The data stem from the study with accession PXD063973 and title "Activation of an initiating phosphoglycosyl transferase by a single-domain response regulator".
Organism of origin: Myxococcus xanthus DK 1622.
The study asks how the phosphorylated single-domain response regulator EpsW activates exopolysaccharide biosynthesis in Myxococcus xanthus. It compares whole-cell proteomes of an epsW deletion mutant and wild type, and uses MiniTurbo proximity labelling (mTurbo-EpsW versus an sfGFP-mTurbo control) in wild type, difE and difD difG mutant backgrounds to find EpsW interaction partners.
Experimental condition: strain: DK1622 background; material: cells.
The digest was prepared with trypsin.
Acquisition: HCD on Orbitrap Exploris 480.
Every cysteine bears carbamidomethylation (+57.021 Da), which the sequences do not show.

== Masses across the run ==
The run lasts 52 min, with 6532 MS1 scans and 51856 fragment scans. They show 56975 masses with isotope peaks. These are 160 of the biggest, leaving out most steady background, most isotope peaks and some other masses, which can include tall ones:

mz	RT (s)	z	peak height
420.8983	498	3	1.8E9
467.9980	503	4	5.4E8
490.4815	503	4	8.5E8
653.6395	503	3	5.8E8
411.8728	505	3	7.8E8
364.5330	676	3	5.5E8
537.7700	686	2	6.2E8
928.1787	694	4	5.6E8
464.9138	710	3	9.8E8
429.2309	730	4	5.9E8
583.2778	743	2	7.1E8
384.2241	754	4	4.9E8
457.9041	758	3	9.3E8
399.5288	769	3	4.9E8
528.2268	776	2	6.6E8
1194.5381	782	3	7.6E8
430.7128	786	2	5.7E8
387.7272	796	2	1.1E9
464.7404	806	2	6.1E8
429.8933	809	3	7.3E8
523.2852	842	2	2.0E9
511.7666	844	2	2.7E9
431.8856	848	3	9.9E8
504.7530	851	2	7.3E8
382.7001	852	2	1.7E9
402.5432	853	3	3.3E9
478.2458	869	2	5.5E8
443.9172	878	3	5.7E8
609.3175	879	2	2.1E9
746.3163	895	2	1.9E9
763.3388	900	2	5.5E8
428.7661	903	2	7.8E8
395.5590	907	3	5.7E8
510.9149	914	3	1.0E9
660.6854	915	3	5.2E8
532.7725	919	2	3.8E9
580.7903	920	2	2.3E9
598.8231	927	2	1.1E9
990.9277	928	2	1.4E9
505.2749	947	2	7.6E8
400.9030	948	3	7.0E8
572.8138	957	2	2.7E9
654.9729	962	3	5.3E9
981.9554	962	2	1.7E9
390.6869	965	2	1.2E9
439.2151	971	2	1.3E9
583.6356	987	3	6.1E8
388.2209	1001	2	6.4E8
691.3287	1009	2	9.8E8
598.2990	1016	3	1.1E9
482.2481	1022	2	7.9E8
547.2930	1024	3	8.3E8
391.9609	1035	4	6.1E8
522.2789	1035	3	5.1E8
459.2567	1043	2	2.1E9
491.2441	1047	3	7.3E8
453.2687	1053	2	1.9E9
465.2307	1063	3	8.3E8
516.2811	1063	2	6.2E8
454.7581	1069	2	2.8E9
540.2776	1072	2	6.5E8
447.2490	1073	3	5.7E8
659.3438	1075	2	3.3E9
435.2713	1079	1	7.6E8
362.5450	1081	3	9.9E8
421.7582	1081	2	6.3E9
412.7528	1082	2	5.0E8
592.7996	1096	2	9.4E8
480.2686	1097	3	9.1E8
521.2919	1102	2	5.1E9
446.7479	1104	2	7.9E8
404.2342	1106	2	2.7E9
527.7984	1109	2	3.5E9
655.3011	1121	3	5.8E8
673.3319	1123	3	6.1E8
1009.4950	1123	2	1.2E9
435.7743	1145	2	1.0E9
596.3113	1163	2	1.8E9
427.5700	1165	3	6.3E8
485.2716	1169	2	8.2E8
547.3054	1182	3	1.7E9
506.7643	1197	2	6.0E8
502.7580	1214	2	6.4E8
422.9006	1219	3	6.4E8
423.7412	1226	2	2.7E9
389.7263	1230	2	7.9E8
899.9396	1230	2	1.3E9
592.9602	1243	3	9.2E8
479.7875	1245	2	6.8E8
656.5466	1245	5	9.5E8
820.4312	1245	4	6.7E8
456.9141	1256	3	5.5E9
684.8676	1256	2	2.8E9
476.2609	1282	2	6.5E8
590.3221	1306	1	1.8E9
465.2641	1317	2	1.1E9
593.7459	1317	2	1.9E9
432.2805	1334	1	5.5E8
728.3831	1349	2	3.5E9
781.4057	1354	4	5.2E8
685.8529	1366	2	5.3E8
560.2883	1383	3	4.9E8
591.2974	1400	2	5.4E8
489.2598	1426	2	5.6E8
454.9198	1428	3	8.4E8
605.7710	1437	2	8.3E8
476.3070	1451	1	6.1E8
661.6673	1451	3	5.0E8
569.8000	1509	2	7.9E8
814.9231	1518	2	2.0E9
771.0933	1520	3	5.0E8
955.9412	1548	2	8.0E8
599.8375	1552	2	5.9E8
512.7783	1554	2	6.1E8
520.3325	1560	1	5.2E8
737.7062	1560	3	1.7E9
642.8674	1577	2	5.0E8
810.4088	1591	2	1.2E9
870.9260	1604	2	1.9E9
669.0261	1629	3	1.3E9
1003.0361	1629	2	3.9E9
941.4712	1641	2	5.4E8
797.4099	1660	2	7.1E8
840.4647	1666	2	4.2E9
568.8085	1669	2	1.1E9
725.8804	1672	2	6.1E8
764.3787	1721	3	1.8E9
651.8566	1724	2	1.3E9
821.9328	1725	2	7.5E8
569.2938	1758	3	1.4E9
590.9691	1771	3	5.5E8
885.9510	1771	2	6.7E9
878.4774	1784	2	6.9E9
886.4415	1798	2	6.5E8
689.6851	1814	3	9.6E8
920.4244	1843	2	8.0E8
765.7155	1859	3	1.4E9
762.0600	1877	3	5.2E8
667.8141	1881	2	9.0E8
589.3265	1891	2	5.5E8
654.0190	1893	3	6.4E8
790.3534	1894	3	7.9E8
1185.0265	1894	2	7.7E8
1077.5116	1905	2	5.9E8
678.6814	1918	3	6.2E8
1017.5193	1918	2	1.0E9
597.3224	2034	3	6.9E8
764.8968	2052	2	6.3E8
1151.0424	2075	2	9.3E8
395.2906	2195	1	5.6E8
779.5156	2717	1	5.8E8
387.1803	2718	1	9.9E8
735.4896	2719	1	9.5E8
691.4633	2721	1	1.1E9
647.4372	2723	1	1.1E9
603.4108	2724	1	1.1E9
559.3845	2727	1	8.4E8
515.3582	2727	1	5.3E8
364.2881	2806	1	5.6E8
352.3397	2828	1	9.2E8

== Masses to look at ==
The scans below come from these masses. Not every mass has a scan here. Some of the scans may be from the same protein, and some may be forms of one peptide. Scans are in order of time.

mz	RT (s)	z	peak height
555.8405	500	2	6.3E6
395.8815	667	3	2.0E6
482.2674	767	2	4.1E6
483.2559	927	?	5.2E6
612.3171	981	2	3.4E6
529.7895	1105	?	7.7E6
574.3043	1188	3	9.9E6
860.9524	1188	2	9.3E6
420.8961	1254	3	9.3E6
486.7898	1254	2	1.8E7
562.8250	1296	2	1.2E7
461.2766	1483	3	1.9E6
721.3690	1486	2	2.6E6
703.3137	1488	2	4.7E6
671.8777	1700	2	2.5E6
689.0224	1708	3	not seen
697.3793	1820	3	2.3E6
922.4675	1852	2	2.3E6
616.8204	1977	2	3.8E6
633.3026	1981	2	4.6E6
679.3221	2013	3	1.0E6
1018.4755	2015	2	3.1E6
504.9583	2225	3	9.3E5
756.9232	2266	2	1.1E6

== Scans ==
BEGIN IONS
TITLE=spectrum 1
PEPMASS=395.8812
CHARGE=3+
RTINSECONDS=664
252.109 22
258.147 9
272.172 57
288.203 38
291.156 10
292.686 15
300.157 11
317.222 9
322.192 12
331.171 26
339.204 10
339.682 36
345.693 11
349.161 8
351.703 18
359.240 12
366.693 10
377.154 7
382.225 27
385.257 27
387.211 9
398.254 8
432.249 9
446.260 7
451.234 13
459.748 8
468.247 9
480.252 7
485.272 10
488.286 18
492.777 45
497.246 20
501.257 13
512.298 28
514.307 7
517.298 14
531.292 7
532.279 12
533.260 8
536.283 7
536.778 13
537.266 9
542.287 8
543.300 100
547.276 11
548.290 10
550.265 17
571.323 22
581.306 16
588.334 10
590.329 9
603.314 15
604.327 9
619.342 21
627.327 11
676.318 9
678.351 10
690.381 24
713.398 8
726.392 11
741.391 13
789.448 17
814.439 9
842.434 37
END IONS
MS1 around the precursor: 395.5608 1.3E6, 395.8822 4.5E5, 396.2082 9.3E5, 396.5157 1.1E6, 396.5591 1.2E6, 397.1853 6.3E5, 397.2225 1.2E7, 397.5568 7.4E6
What each peak is:
ion	m/z
y2 +IR	288.203
y3 +A	359.240
y4 +E	488.286
y5 +D	603.314
b4	398.254
b5 +N	512.298
Possible sequences:
  RLAGNADEAIR (prob. 80%)
Protein: ABC-three component systems C-terminal domain-containing protein (MXAN_1904, Q1DB24), if the peptide is right

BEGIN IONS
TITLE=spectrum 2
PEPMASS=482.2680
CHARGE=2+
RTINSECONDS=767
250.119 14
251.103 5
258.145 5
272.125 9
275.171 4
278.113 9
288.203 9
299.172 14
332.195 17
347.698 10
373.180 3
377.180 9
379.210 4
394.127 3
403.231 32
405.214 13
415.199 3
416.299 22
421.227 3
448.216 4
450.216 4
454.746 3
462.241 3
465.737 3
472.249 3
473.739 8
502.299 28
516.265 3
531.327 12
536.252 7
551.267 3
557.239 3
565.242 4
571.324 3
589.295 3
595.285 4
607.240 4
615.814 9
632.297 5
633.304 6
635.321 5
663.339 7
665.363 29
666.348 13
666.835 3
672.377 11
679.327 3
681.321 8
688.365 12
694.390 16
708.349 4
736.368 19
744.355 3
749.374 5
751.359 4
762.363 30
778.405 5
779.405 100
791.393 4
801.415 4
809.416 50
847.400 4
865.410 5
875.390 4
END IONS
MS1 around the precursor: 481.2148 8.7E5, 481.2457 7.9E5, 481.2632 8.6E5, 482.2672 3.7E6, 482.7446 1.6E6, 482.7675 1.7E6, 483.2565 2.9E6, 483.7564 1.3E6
What each peak is:
ion	m/z
y2 +QK	275.171
y3 +G	332.195
y4 +A	403.231
y5 +V	502.299
y6 +Y	665.363
y7 +N	779.405
b3 +AIN	299.172
y2-17	258.145
internal NYV	377.180
internal NYVA	448.216
Possible sequences:
  AINYVAGQK (prob. 99%)
Protein: MotA/TolQ/ExbB proton channel family protein (MXAN_6862, Q1CX94)

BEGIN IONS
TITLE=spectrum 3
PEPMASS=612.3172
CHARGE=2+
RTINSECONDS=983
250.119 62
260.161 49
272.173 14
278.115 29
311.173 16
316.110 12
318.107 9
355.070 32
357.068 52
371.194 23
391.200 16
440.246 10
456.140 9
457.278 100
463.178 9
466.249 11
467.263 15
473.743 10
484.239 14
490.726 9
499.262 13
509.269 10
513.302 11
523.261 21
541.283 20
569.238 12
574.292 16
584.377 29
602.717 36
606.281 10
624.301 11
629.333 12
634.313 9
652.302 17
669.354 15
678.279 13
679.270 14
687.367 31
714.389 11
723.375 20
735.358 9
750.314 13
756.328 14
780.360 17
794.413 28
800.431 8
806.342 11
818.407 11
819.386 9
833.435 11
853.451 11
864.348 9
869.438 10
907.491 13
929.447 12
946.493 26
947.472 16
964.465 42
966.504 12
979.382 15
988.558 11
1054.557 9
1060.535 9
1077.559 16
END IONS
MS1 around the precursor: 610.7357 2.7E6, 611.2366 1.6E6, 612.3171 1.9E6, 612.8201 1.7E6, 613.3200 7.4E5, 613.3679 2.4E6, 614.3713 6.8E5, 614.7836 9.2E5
What each peak is:
ion	m/z
y2 +IQ	260.161
y7	833.435
b2 +NY	278.115
b3 +L	391.200
b5 +KD	634.313
b6 +T	735.358
b8 +TQ	964.465
b9 +I	1077.559
y3-17	371.194
b7-18	818.407
b7-17	819.386
b8-18^2	473.743
b9-17	1060.535
a2	250.119
Possible sequences:
  NYLKDTTQIQ (prob. 99%)
Protein: ABC-three component systems C-terminal domain-containing protein (MXAN_1904, Q1DB24)

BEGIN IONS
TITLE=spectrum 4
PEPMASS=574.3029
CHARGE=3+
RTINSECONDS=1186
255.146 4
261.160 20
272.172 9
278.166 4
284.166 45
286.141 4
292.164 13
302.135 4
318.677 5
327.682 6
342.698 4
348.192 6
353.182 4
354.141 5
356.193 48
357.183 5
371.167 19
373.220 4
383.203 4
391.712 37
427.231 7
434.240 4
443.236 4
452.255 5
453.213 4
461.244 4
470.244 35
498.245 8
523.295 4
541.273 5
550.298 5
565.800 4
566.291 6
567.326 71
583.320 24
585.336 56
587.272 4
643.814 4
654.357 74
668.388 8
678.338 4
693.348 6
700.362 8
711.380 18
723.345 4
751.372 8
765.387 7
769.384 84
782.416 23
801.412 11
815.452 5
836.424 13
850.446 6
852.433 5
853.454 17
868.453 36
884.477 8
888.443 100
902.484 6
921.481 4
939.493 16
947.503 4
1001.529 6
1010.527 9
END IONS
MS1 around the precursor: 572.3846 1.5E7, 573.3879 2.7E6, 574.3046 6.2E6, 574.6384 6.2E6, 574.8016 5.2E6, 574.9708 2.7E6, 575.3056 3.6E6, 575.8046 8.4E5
What each peak is:
ion	m/z
y2 +PR	272.172
y3 +T	373.220
y5 +PP	567.326
y5^2	284.166
y6 +S	654.357
y6^2	327.682
y7 +D	769.384
y8 +V	868.453
y9 +A	939.493
y10 +A	1010.527
b3 +NQQ	371.167
b5 +VI	583.320
b6 +Q	711.380
b7 +A	782.416
b8 +A	853.454
y2-17	255.146
y3-17	356.193
y5-17	550.298
y6-18^2	318.677
y7-18	751.372
y8-18	850.446
y9-18	921.481
y9-18^2	461.244
b3-17	354.141
b4-17	453.213
b5-17	566.291
b7-17	765.387
b8-17	836.424
internal AVD	286.141
internal VDS	302.135
Possible sequences:
  NQQVIQAAVDSPPTPR (prob. 99%)
Protein: ABC-three component systems C-terminal domain-containing protein (MXAN_1904, Q1DB24)
Another precursor seems to contribute: FISTDPALER (2+), giving b2 261.160, b3 348.192, y5 585.336, y6 700.362, y7 801.412, y8 888.443, y9 1001.529

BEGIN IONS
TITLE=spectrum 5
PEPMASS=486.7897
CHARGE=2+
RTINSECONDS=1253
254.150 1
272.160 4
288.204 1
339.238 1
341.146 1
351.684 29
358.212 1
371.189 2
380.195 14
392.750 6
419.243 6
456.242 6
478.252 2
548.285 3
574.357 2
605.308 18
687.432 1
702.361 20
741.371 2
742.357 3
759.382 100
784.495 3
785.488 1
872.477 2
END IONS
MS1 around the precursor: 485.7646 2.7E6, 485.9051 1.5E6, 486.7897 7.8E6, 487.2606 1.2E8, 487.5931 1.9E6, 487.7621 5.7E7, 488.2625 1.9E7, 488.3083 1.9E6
What each peak is:
ion	m/z
y5	574.357
y6 +L	687.432
y7 +P	784.495
y7^2	392.750
Possible sequences:
  STPLTNVIK (prob. 90%)
Protein: MotA/TolQ/ExbB proton channel family protein (MXAN_6862, Q1CX94)
Another precursor seems to contribute: TLGPGEMLR (2+), giving b3 272.160, y2 288.204, y3 419.243, y4 548.285, y5 605.308, y6 702.361, y7 759.382

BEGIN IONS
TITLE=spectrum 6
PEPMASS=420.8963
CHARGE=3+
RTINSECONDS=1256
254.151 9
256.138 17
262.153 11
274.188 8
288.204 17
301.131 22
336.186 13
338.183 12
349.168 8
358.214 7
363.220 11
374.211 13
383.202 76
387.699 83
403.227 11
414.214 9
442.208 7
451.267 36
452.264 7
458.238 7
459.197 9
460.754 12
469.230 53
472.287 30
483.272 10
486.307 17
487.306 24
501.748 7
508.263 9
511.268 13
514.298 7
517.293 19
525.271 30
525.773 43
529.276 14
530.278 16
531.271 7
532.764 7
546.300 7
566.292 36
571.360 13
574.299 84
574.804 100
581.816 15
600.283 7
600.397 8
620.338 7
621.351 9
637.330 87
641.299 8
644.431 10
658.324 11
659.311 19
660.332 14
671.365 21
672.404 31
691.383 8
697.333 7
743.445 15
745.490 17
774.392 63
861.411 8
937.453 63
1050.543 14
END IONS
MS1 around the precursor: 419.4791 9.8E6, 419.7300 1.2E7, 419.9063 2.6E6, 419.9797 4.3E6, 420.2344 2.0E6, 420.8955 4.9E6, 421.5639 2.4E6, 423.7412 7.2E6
What each peak is:
ion	m/z
y2 +YR	338.183
y3 +L	451.267
y4 +D	566.292
y5 +A	637.330
y6 +H	774.392
y6^2	387.699
y7 +Y	937.453
y7^2	469.230
y8 +L	1050.543
y8^2	525.773
y9^2 +P	574.299
y9^3	383.202
internal YH	301.131
internal LYH	414.214
internal PLYH	511.268
internal PLYHAD	697.333
y9^2 M+1	574.804
Possible sequences:
  IPLYHADLYR (prob. 99%)
Protein: tRNA threonylcarbamoyladenosine biosynthesis protein TsaE (MXAN_4348, Q1D4A2)

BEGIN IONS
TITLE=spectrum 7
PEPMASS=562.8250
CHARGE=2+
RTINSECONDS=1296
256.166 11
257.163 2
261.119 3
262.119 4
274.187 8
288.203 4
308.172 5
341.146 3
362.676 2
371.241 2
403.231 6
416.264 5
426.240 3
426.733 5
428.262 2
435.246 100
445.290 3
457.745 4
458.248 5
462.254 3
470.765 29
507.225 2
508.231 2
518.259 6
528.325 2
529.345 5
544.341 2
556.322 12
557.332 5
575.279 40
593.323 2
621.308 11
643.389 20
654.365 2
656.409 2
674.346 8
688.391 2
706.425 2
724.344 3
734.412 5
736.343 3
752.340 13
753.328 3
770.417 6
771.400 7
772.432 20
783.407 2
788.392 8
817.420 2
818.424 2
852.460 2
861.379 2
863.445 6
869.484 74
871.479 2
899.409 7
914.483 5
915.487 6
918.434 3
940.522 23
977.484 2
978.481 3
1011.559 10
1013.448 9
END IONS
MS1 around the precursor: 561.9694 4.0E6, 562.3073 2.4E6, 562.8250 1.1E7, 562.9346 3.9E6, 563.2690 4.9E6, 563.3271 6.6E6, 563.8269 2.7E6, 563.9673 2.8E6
What each peak is:
ion	m/z
y2 +LR	288.203
y3 +Q	416.264
y4 +L	529.345
y5 +N	643.389
y6 +E	772.432
y7 +P	869.484
y7^2	435.246
y8 +A	940.522
y8^2	470.765
y9 +A	1011.559
b3 +LAA	256.166
y7-17	852.460
y7-18^2	426.240
y7-17^2	426.733
y8-17^2	462.254
internal PEN	341.146
Possible sequences:
  LAAPENLQLR (prob. 99%)
Protein: ABC-three component systems C-terminal domain-containing protein (MXAN_1904, Q1DB24)

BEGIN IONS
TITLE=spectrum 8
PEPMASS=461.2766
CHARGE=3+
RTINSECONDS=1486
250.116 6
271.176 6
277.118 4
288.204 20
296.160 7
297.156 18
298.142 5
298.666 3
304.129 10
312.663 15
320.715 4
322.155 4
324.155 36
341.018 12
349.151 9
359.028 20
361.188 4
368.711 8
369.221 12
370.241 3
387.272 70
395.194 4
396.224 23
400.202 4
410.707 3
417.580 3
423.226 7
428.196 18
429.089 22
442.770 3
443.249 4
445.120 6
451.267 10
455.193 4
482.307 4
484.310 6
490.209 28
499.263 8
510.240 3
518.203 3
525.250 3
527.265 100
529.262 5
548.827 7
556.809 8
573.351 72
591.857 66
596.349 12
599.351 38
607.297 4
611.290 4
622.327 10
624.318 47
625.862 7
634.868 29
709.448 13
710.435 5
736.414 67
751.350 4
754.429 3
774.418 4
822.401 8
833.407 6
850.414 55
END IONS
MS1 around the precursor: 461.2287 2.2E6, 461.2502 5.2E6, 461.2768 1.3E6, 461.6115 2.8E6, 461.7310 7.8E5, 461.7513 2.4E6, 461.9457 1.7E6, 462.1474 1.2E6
What each peak is:
ion	m/z
y5^2	320.715
y8^2 +VLD	484.310
y9^2 +E	548.827
y10^2 +T	599.351
y11^2 +A	634.868
y6-18^2	369.221
y11-18^2	625.862
Possible sequences:
  IATEVLDRLPVR (prob. 90%)
Protein: GSPII_E domain/HD domain/response regulator (MXAN_2807, Q1D8J9)

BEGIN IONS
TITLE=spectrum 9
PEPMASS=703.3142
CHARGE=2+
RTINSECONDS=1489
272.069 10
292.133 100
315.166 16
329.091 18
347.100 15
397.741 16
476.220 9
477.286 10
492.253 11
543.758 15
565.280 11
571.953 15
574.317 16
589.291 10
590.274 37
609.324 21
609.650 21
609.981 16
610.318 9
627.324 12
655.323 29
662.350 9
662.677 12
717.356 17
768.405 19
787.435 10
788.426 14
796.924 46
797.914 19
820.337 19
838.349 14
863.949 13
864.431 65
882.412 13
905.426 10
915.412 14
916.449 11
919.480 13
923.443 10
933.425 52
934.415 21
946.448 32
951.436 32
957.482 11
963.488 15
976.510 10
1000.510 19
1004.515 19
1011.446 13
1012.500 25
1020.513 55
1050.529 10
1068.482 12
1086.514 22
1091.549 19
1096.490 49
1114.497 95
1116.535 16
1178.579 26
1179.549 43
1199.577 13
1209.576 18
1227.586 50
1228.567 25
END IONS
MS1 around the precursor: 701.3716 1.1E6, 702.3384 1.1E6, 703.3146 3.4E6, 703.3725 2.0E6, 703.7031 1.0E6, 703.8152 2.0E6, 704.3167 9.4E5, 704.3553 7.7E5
What each peak is:
ion	m/z
y2 +LC	292.133
y5 +SLY	655.323
y8 +PHG	946.448
y10 +GL	1116.535
b3 +ECG	347.100
b8	838.349
b9 +L	951.436
b9^2	476.220
b10 +Y	1114.497
b11 +L	1227.586
b2-18	272.069
b3-18	329.091
b8-18	820.337
b9-18	933.425
b10-18	1096.490
b11-18	1209.576
a9	923.443
internal PHGSL	492.253
Possible sequences:
  ECGLPHGSLYLC (prob. 99%)
Protein: ABC-three component systems C-terminal domain-containing protein (MXAN_1904, Q1DB24)

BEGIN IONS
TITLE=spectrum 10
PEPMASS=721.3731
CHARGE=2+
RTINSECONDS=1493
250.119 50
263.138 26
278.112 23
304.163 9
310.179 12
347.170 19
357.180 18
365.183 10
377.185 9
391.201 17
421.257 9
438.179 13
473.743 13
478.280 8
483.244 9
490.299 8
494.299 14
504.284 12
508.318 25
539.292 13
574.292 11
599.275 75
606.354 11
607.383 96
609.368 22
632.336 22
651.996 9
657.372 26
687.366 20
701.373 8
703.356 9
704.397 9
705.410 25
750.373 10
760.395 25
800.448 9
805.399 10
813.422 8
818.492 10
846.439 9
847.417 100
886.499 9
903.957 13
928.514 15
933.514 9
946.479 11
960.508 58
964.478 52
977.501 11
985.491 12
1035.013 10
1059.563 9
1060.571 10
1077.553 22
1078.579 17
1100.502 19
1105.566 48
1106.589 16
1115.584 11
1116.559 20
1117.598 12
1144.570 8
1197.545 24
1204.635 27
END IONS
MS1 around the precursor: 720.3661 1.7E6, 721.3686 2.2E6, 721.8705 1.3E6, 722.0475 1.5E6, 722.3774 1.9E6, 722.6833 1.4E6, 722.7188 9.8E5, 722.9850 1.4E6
What each peak is:
ion	m/z
y3 +QAF	365.183
b2 +NY	278.112
b3 +L	391.201
b8	964.478
b9 +I	1077.553
b9^2	539.292
y10-17^2	574.292
b8-18	946.479
b8-18^2	473.743
b9-18	1059.563
a2	250.119
b9-18 M+1	1060.571
Possible sequences:
  NYLKDTTQIQAF (prob. 25%)
Protein: ABC-three component systems C-terminal domain-containing protein (MXAN_1904, Q1DB24), if the peptide is right

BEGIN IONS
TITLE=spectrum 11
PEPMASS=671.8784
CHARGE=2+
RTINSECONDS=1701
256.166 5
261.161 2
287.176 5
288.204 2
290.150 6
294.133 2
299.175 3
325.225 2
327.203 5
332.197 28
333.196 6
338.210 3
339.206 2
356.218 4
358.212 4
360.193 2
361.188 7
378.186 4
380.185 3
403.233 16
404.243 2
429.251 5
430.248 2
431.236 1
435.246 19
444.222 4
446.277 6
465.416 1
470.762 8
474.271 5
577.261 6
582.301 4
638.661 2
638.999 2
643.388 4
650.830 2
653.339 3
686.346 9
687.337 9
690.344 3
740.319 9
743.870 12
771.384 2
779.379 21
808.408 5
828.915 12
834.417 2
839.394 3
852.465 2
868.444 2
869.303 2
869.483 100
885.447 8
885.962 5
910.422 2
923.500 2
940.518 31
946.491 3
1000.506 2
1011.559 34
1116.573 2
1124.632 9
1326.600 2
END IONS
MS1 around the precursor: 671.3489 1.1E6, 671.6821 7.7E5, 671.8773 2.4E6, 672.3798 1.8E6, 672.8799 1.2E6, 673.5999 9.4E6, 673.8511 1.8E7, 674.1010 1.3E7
Against scan 7, the neutral mass is about 218.11 Da heavier. The peaks in common include that scan's y2, y5, y7, y7^2, y8, y8^2 and y9. Moved by the same mass: that scan's b3 to 474.271 (b5 here).
What each peak is:
ion	m/z
y2 +LR	288.204
y5 +NLQ	643.388
y7 +PE	869.483
y7^2	435.246
y8 +A	940.518
y8^2	470.762
y9 +A	1011.559
y10 +L	1124.632
b3 +AFL	332.197
b4 +A	403.233
b5 +A	474.271
y7-17	852.465
y8-17	923.500
a5	446.277
internal LAA	256.166
internal FL	261.161
Possible sequences:
  AFLAAPENLQLR (prob. 99%)
Protein: ABC-three component systems C-terminal domain-containing protein (MXAN_1904, Q1DB24)

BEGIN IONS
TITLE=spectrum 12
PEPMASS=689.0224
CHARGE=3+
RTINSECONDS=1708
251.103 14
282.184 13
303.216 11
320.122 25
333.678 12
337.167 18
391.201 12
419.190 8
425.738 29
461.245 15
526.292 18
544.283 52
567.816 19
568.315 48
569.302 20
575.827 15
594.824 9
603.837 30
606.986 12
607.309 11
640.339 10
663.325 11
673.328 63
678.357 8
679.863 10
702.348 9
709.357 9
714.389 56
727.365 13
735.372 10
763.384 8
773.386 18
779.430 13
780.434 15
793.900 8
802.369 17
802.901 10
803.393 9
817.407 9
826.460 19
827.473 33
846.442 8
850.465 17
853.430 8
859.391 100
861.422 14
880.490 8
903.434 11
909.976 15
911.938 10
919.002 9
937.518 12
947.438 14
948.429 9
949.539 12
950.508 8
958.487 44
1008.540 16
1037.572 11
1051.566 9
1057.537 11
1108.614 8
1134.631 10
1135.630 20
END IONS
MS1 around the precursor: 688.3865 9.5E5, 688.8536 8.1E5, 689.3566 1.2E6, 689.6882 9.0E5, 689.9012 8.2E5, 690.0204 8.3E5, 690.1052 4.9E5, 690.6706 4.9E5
What each peak is:
ion	m/z
y4	461.245
y6 +PD	673.328
y6^2	337.167
y7 +E	802.369
y8 +G	859.391
y10 +VV	1057.537
b8	727.365
b11 +PIA	1008.540
b8-18	709.357
internal PIA	282.184
Possible sequences:
  SAPETAGLPIAVVGEPDNATR (prob. 90%)
Protein: GSPII_E domain/HD domain/response regulator (MXAN_2807, Q1D8J9)

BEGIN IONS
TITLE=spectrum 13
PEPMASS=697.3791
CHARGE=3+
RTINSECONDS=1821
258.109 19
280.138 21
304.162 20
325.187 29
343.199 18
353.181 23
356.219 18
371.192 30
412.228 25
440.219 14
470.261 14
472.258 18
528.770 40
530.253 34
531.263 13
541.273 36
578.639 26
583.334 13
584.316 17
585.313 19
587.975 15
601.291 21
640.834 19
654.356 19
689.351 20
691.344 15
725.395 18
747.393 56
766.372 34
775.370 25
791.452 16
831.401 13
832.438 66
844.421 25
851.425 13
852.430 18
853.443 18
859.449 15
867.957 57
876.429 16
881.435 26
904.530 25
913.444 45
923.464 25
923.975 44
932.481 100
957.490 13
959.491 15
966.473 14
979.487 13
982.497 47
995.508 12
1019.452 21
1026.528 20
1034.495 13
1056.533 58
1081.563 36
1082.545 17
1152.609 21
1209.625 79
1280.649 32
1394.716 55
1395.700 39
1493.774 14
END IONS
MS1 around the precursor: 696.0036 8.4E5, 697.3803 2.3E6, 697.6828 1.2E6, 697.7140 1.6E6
What each peak is:
ion	m/z
y3 +HQK	412.228
y4 +E	541.273
y5 +L	654.356
y6 +A	725.395
y7 +Q	853.443
y8 +E	982.497
y9 +V	1081.563
y10 +A	1152.609
y11 +G	1209.625
y12 +A	1280.649
y12^2	640.834
y13 +N	1394.716
y14 +V	1493.774
y14^2	747.393
y16^2 +GL	832.438
y17^2 +A	867.957
y18^2 +E	932.481
b3 +LIE	356.219
y13-17^2	689.351
y17-17^2	859.449
y18-17^2	923.975
internal EQ	258.109
internal IEAG	371.192
Possible sequences:
  LIEAGLVNAGAVEQALEHQK (prob. 99%)
Protein: GSPII_E domain/HD domain/response regulator (MXAN_2807, Q1D8J9)

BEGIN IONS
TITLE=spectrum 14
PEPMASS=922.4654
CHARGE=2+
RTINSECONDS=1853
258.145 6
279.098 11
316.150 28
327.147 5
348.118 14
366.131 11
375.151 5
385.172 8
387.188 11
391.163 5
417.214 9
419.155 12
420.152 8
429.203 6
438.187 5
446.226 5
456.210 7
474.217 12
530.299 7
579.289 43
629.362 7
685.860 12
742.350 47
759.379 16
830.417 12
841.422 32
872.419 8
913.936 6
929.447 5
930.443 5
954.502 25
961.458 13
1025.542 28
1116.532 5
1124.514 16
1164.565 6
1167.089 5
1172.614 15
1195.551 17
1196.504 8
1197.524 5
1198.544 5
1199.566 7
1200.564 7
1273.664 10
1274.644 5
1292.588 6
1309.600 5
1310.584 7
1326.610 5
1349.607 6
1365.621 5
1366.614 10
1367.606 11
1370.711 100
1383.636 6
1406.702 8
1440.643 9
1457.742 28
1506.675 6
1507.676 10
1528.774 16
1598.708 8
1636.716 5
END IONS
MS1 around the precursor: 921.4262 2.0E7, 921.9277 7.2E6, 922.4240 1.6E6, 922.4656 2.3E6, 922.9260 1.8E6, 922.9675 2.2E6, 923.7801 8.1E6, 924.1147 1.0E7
What each peak is:
ion	m/z
y5	579.289
y6 +Y	742.350
y7 +V	841.422
y8 +I	954.502
y9 +A	1025.542
y10 +F	1172.614
y11 +T	1273.664
y12 +P	1370.711
y12^2	685.860
y13 +S	1457.742
y14 +A	1528.774
b3 +SEV	316.150
b4 +A	387.188
b5 +S	474.217
b5-18	456.210
b9-18	872.419
a5	446.226
internal VAS	258.145
internal PTFA	417.214
internal PTFAI	530.299
internal PTFAIV	629.362
Possible sequences:
  SEVASPTFAIVYPYSGR (prob. 99%)
Protein: tRNA threonylcarbamoyladenosine biosynthesis protein TsaE (MXAN_4348, Q1D4A2)

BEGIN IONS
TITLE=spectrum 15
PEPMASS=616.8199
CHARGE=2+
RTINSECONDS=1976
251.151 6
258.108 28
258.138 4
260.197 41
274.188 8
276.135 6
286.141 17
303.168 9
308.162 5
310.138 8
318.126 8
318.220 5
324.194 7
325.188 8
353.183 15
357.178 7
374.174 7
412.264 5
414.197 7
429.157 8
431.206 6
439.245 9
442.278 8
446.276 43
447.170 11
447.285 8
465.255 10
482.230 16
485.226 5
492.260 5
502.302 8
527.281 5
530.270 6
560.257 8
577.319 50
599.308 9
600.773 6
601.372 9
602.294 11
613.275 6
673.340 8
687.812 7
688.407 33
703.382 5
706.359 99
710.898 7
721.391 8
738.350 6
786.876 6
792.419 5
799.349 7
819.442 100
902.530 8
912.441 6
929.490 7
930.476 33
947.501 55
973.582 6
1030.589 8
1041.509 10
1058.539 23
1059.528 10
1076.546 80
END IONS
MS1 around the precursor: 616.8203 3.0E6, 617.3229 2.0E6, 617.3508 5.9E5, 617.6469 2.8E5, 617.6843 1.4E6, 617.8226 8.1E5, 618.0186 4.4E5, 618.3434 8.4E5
What each peak is:
ion	m/z
y2 +LK	260.197
y3 +W	446.276
y4 +M	577.319
y5 +E	706.359
y6 +L	819.442
y7 +Q	947.501
y8 +E	1076.546
b3 +GVE	286.141
b4 +Q	414.197
b5 +L	527.281
y7-18	929.490
y7-17	930.476
y8-18	1058.539
y8-17	1059.528
internal EQ	258.108
internal MW	318.126
internal VEQ	357.178
internal LEM	374.174
internal EMW-18	429.157
internal EMW	447.170
internal LEMW	560.257
Possible sequences:
  GVEQLEMWLK (prob. 99%)
Protein: ABC-three component systems C-terminal domain-containing protein (MXAN_1904, Q1DB24)

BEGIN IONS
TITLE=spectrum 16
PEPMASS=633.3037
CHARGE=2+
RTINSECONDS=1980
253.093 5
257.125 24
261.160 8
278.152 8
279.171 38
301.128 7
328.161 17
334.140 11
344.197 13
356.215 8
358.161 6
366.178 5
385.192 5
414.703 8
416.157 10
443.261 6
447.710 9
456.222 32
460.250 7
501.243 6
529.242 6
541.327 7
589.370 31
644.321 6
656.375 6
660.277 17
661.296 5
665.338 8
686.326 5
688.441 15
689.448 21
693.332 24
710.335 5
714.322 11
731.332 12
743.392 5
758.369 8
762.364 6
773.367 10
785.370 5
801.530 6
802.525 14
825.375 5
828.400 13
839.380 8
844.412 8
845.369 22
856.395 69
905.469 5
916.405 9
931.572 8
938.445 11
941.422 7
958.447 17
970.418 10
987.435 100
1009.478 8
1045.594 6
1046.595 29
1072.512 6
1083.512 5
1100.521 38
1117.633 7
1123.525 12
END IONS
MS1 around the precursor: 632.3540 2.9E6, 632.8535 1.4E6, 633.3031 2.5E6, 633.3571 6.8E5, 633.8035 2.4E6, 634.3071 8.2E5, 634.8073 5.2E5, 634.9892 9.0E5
What each peak is:
ion	m/z
y2 +LF	279.171
y5 +HYM	710.335
y7 +LD	938.445
y8 +A	1009.478
y9 +N	1123.525
b3 +AAN	257.125
b4 +A	328.161
b7 +LDH	693.332
b8 +Y	856.395
b9 +M	987.435
b10 +L	1100.521
y2-18	261.160
b9-17	970.418
a7	665.338
a8	828.400
internal DH	253.093
internal HY	301.128
internal LDH	366.178
internal DHY	416.157
internal LDHY	529.242
Possible sequences:
  AANALDHYMLF (prob. 99%)
Protein: ABC-three component systems C-terminal domain-containing protein (MXAN_1904, Q1DB24)

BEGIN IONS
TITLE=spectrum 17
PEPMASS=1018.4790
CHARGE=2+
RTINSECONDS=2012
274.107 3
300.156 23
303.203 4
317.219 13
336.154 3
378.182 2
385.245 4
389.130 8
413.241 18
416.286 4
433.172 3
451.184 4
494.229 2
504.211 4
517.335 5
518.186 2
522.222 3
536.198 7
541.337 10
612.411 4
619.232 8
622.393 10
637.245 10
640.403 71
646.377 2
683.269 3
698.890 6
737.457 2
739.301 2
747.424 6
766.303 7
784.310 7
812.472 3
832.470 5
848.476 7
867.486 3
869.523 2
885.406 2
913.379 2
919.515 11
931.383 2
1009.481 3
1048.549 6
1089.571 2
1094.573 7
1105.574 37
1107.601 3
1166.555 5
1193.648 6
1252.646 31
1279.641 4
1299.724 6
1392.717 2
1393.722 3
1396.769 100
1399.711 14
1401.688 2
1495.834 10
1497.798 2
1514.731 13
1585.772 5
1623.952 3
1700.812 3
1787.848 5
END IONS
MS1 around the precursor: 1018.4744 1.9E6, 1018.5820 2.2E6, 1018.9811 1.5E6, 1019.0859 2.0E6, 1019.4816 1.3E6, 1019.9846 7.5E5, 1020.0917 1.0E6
What each peak is:
ion	m/z
y3 +LGK	317.219
y4 +V	416.286
y5 +T	517.335
y6 +E	646.377
y7 +T	747.424
y8 +T	848.476
y9 +A	919.515
y10 +E	1048.549
y11 +G	1105.574
y12 +F	1252.646
y13 +F	1399.711
y14 +D	1514.731
y15 +A	1585.772
y16 +D	1700.812
y17 +S	1787.848
b3 +TFS	336.154
b4 +D	451.184
b5 +A	522.222
b6 +D	637.245
b7 +F	784.310
b8 +F	931.383
y17-18^2	885.406
b4-18	433.172
b5-18	504.211
b6-18	619.232
b7-18	766.303
b8-18	913.379
parent-18^2	1009.481
internal SDAD	389.130
Possible sequences:
  TFSDADFFGEATTETVLGK (prob. 99%)
Protein: ABC-three component systems C-terminal domain-containing protein (MXAN_1904, Q1DB24)
Another precursor seems to contribute: AVEIKVPPLGESITEAVVGK (2+), giving b3 300.156, y3 303.203, b4 413.241, b5 541.337, b6 640.403, b7 737.457, y13 1299.724, y14 1396.769, y15 1495.834

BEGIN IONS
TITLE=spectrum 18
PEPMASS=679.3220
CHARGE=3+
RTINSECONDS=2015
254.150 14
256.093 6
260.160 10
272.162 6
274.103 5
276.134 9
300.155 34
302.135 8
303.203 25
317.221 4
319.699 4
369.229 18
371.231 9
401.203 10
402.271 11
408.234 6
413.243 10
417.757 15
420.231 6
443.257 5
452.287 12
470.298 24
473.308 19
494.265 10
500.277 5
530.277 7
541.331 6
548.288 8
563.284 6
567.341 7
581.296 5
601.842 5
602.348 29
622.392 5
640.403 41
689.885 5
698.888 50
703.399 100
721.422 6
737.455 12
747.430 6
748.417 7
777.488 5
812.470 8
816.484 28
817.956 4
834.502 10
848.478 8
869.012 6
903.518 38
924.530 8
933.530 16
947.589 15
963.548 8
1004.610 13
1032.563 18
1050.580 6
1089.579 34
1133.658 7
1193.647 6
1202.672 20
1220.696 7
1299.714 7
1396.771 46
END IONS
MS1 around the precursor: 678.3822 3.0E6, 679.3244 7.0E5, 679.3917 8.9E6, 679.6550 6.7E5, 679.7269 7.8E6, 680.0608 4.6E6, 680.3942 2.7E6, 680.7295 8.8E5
The same neutral mass as scan 17, in a different charge state and at about the same time. The peaks in common include scan 17's y3, y7 and y8.
What each peak is:
ion	m/z
y3 +LGK	317.221
y7	747.430
y8 +T	848.478
Possible sequences:
  TFSDADFFGEATTETVLGK (prob. 60%)
Protein: ABC-three component systems C-terminal domain-containing protein (MXAN_1904, Q1DB24), if the peptide is right
Another precursor seems to contribute: AVEIKVPPLGESITEAVVGK (3+), giving b3 300.155, y3 303.203, y4 402.271, b4 413.243, y5 473.308, b5 541.331, y6 602.348, b6 640.403, y7 703.399, b7 737.455, y8 816.484, y9 903.518, b9 947.589, b10 1004.610, y10 1032.563, y11 1089.579, b11 1133.658, b12 1220.696, y13 1299.714, y14 1396.771

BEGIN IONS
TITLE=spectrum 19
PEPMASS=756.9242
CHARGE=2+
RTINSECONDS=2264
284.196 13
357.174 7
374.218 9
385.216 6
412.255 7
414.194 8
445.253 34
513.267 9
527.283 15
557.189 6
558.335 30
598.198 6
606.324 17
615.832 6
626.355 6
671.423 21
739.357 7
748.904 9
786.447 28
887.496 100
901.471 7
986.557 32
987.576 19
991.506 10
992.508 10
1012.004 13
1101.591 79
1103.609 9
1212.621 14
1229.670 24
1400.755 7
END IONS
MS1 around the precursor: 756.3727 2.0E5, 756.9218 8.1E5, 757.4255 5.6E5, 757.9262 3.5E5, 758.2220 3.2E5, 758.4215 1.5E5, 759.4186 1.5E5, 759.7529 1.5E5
What each peak is:
ion	m/z
y3 +QAR	374.218
y4 +A	445.253
y5 +L	558.335
y6 +L	671.423
y7 +D	786.447
y8 +T	887.496
y9 +V	986.557
y10 +D	1101.591
y11 +Q	1229.670
b3 +LGL	284.196
b4 +Q	412.255
b5 +D	527.283
b6 +V	626.355
y7-17^2	385.216
y11-17	1212.621
y11-18^2	606.324
Possible sequences:
  LGLQDVTDLLAQAR (prob. 99%)
Protein: GSPII_E domain/HD domain/response regulator (MXAN_2807, Q1D8J9)

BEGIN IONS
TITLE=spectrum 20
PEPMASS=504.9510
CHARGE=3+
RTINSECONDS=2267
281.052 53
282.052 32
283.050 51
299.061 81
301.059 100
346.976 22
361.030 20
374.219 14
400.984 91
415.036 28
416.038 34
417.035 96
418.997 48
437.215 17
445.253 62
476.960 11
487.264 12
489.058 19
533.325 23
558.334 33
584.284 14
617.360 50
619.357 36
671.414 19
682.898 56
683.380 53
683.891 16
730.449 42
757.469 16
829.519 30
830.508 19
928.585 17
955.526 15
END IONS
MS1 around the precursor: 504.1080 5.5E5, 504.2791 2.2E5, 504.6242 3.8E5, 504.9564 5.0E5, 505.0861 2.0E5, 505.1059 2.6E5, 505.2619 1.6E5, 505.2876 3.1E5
Same neutral mass as scan 19, in a different charge state and at about the same time. Recurring here: scan 19's y3, y4, y5 and y6.
What each peak is:
ion	m/z
y3 +QAR	374.219
y4 +A	445.253
y5 +L	558.334
y6 +L	671.414
b9	955.526
Possible sequences:
  LGLQDVTDLLAQAR (prob. 90%)
Protein: GSPII_E domain/HD domain/response regulator (MXAN_2807, Q1D8J9)

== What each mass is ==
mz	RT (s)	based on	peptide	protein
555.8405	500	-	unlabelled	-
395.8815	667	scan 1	RLAGNADEAIR (uncertain)	ABC-three component systems C-terminal domain-containing protein (Q1DB24), if the peptide is right
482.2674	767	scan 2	AINYVAGQK	MotA/TolQ/ExbB proton channel family protein (Q1CX94)
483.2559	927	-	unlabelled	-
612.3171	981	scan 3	NYLKDTTQIQ	ABC-three component systems C-terminal domain-containing protein (Q1DB24)
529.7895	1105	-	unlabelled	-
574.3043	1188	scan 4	NQQVIQAAVDSPPTPR	ABC-three component systems C-terminal domain-containing protein (Q1DB24)
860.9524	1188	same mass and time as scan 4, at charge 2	NQQVIQAAVDSPPTPR	ABC-three component systems C-terminal domain-containing protein (Q1DB24)
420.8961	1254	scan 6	IPLYHADLYR	tRNA threonylcarbamoyladenosine biosynthesis protein TsaE (Q1D4A2)
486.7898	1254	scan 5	STPLTNVIK	MotA/TolQ/ExbB proton channel family protein (Q1CX94)
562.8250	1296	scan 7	LAAPENLQLR	ABC-three component systems C-terminal domain-containing protein (Q1DB24)
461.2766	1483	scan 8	IATEVLDRLPVR	GSPII_E domain/HD domain/response regulator (Q1D8J9)
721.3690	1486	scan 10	NYLKDTTQIQAF (only a guess)	ABC-three component systems C-terminal domain-containing protein (Q1DB24), if the peptide is right
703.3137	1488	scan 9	ECGLPHGSLYLC	ABC-three component systems C-terminal domain-containing protein (Q1DB24)
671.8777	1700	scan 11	AFLAAPENLQLR	ABC-three component systems C-terminal domain-containing protein (Q1DB24)
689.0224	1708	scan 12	SAPETAGLPIAVVGEPDNATR	GSPII_E domain/HD domain/response regulator (Q1D8J9)
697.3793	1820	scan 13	LIEAGLVNAGAVEQALEHQK	GSPII_E domain/HD domain/response regulator (Q1D8J9)
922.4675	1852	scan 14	SEVASPTFAIVYPYSGR	tRNA threonylcarbamoyladenosine biosynthesis protein TsaE (Q1D4A2)
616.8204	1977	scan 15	GVEQLEMWLK	ABC-three component systems C-terminal domain-containing protein (Q1DB24)
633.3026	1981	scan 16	AANALDHYMLF	ABC-three component systems C-terminal domain-containing protein (Q1DB24)
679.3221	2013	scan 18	TFSDADFFGEATTETVLGK (uncertain)	ABC-three component systems C-terminal domain-containing protein (Q1DB24), if the peptide is right
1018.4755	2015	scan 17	TFSDADFFGEATTETVLGK	ABC-three component systems C-terminal domain-containing protein (Q1DB24)
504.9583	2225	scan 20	LGLQDVTDLLAQAR	GSPII_E domain/HD domain/response regulator (Q1D8J9)
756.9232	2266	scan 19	LGLQDVTDLLAQAR	GSPII_E domain/HD domain/response regulator (Q1D8J9)

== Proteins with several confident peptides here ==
- Scans 2 and 5: 2 peptides of MotA/TolQ/ExbB proton channel family protein (MXAN_6862, Q1CX94). These scans cover residues 85-102 of its 245 residues.
- Scans 3, 4, 7, 9, 11, 15, 16 and 17: 8 peptides of ABC-three component systems C-terminal domain-containing protein (MXAN_1904, Q1DB24). These scans cover residues 75-93, 103-113, 133-154, 189-204 and 227-248 of its 320 residues. Scans 1, 10 and 18 may belong here too.
- Scans 6 and 14: 2 peptides of tRNA threonylcarbamoyladenosine biosynthesis protein TsaE (MXAN_4348, Q1D4A2). These scans cover residues 55-81 of its 152 residues.
- Scans 8, 12, 13, 19 and 20: 4 peptides of GSPII_E domain/HD domain/response regulator (MXAN_2807, Q1D8J9). These scans cover residues 9-28, 72-83 and 489-523 of its 660 residues.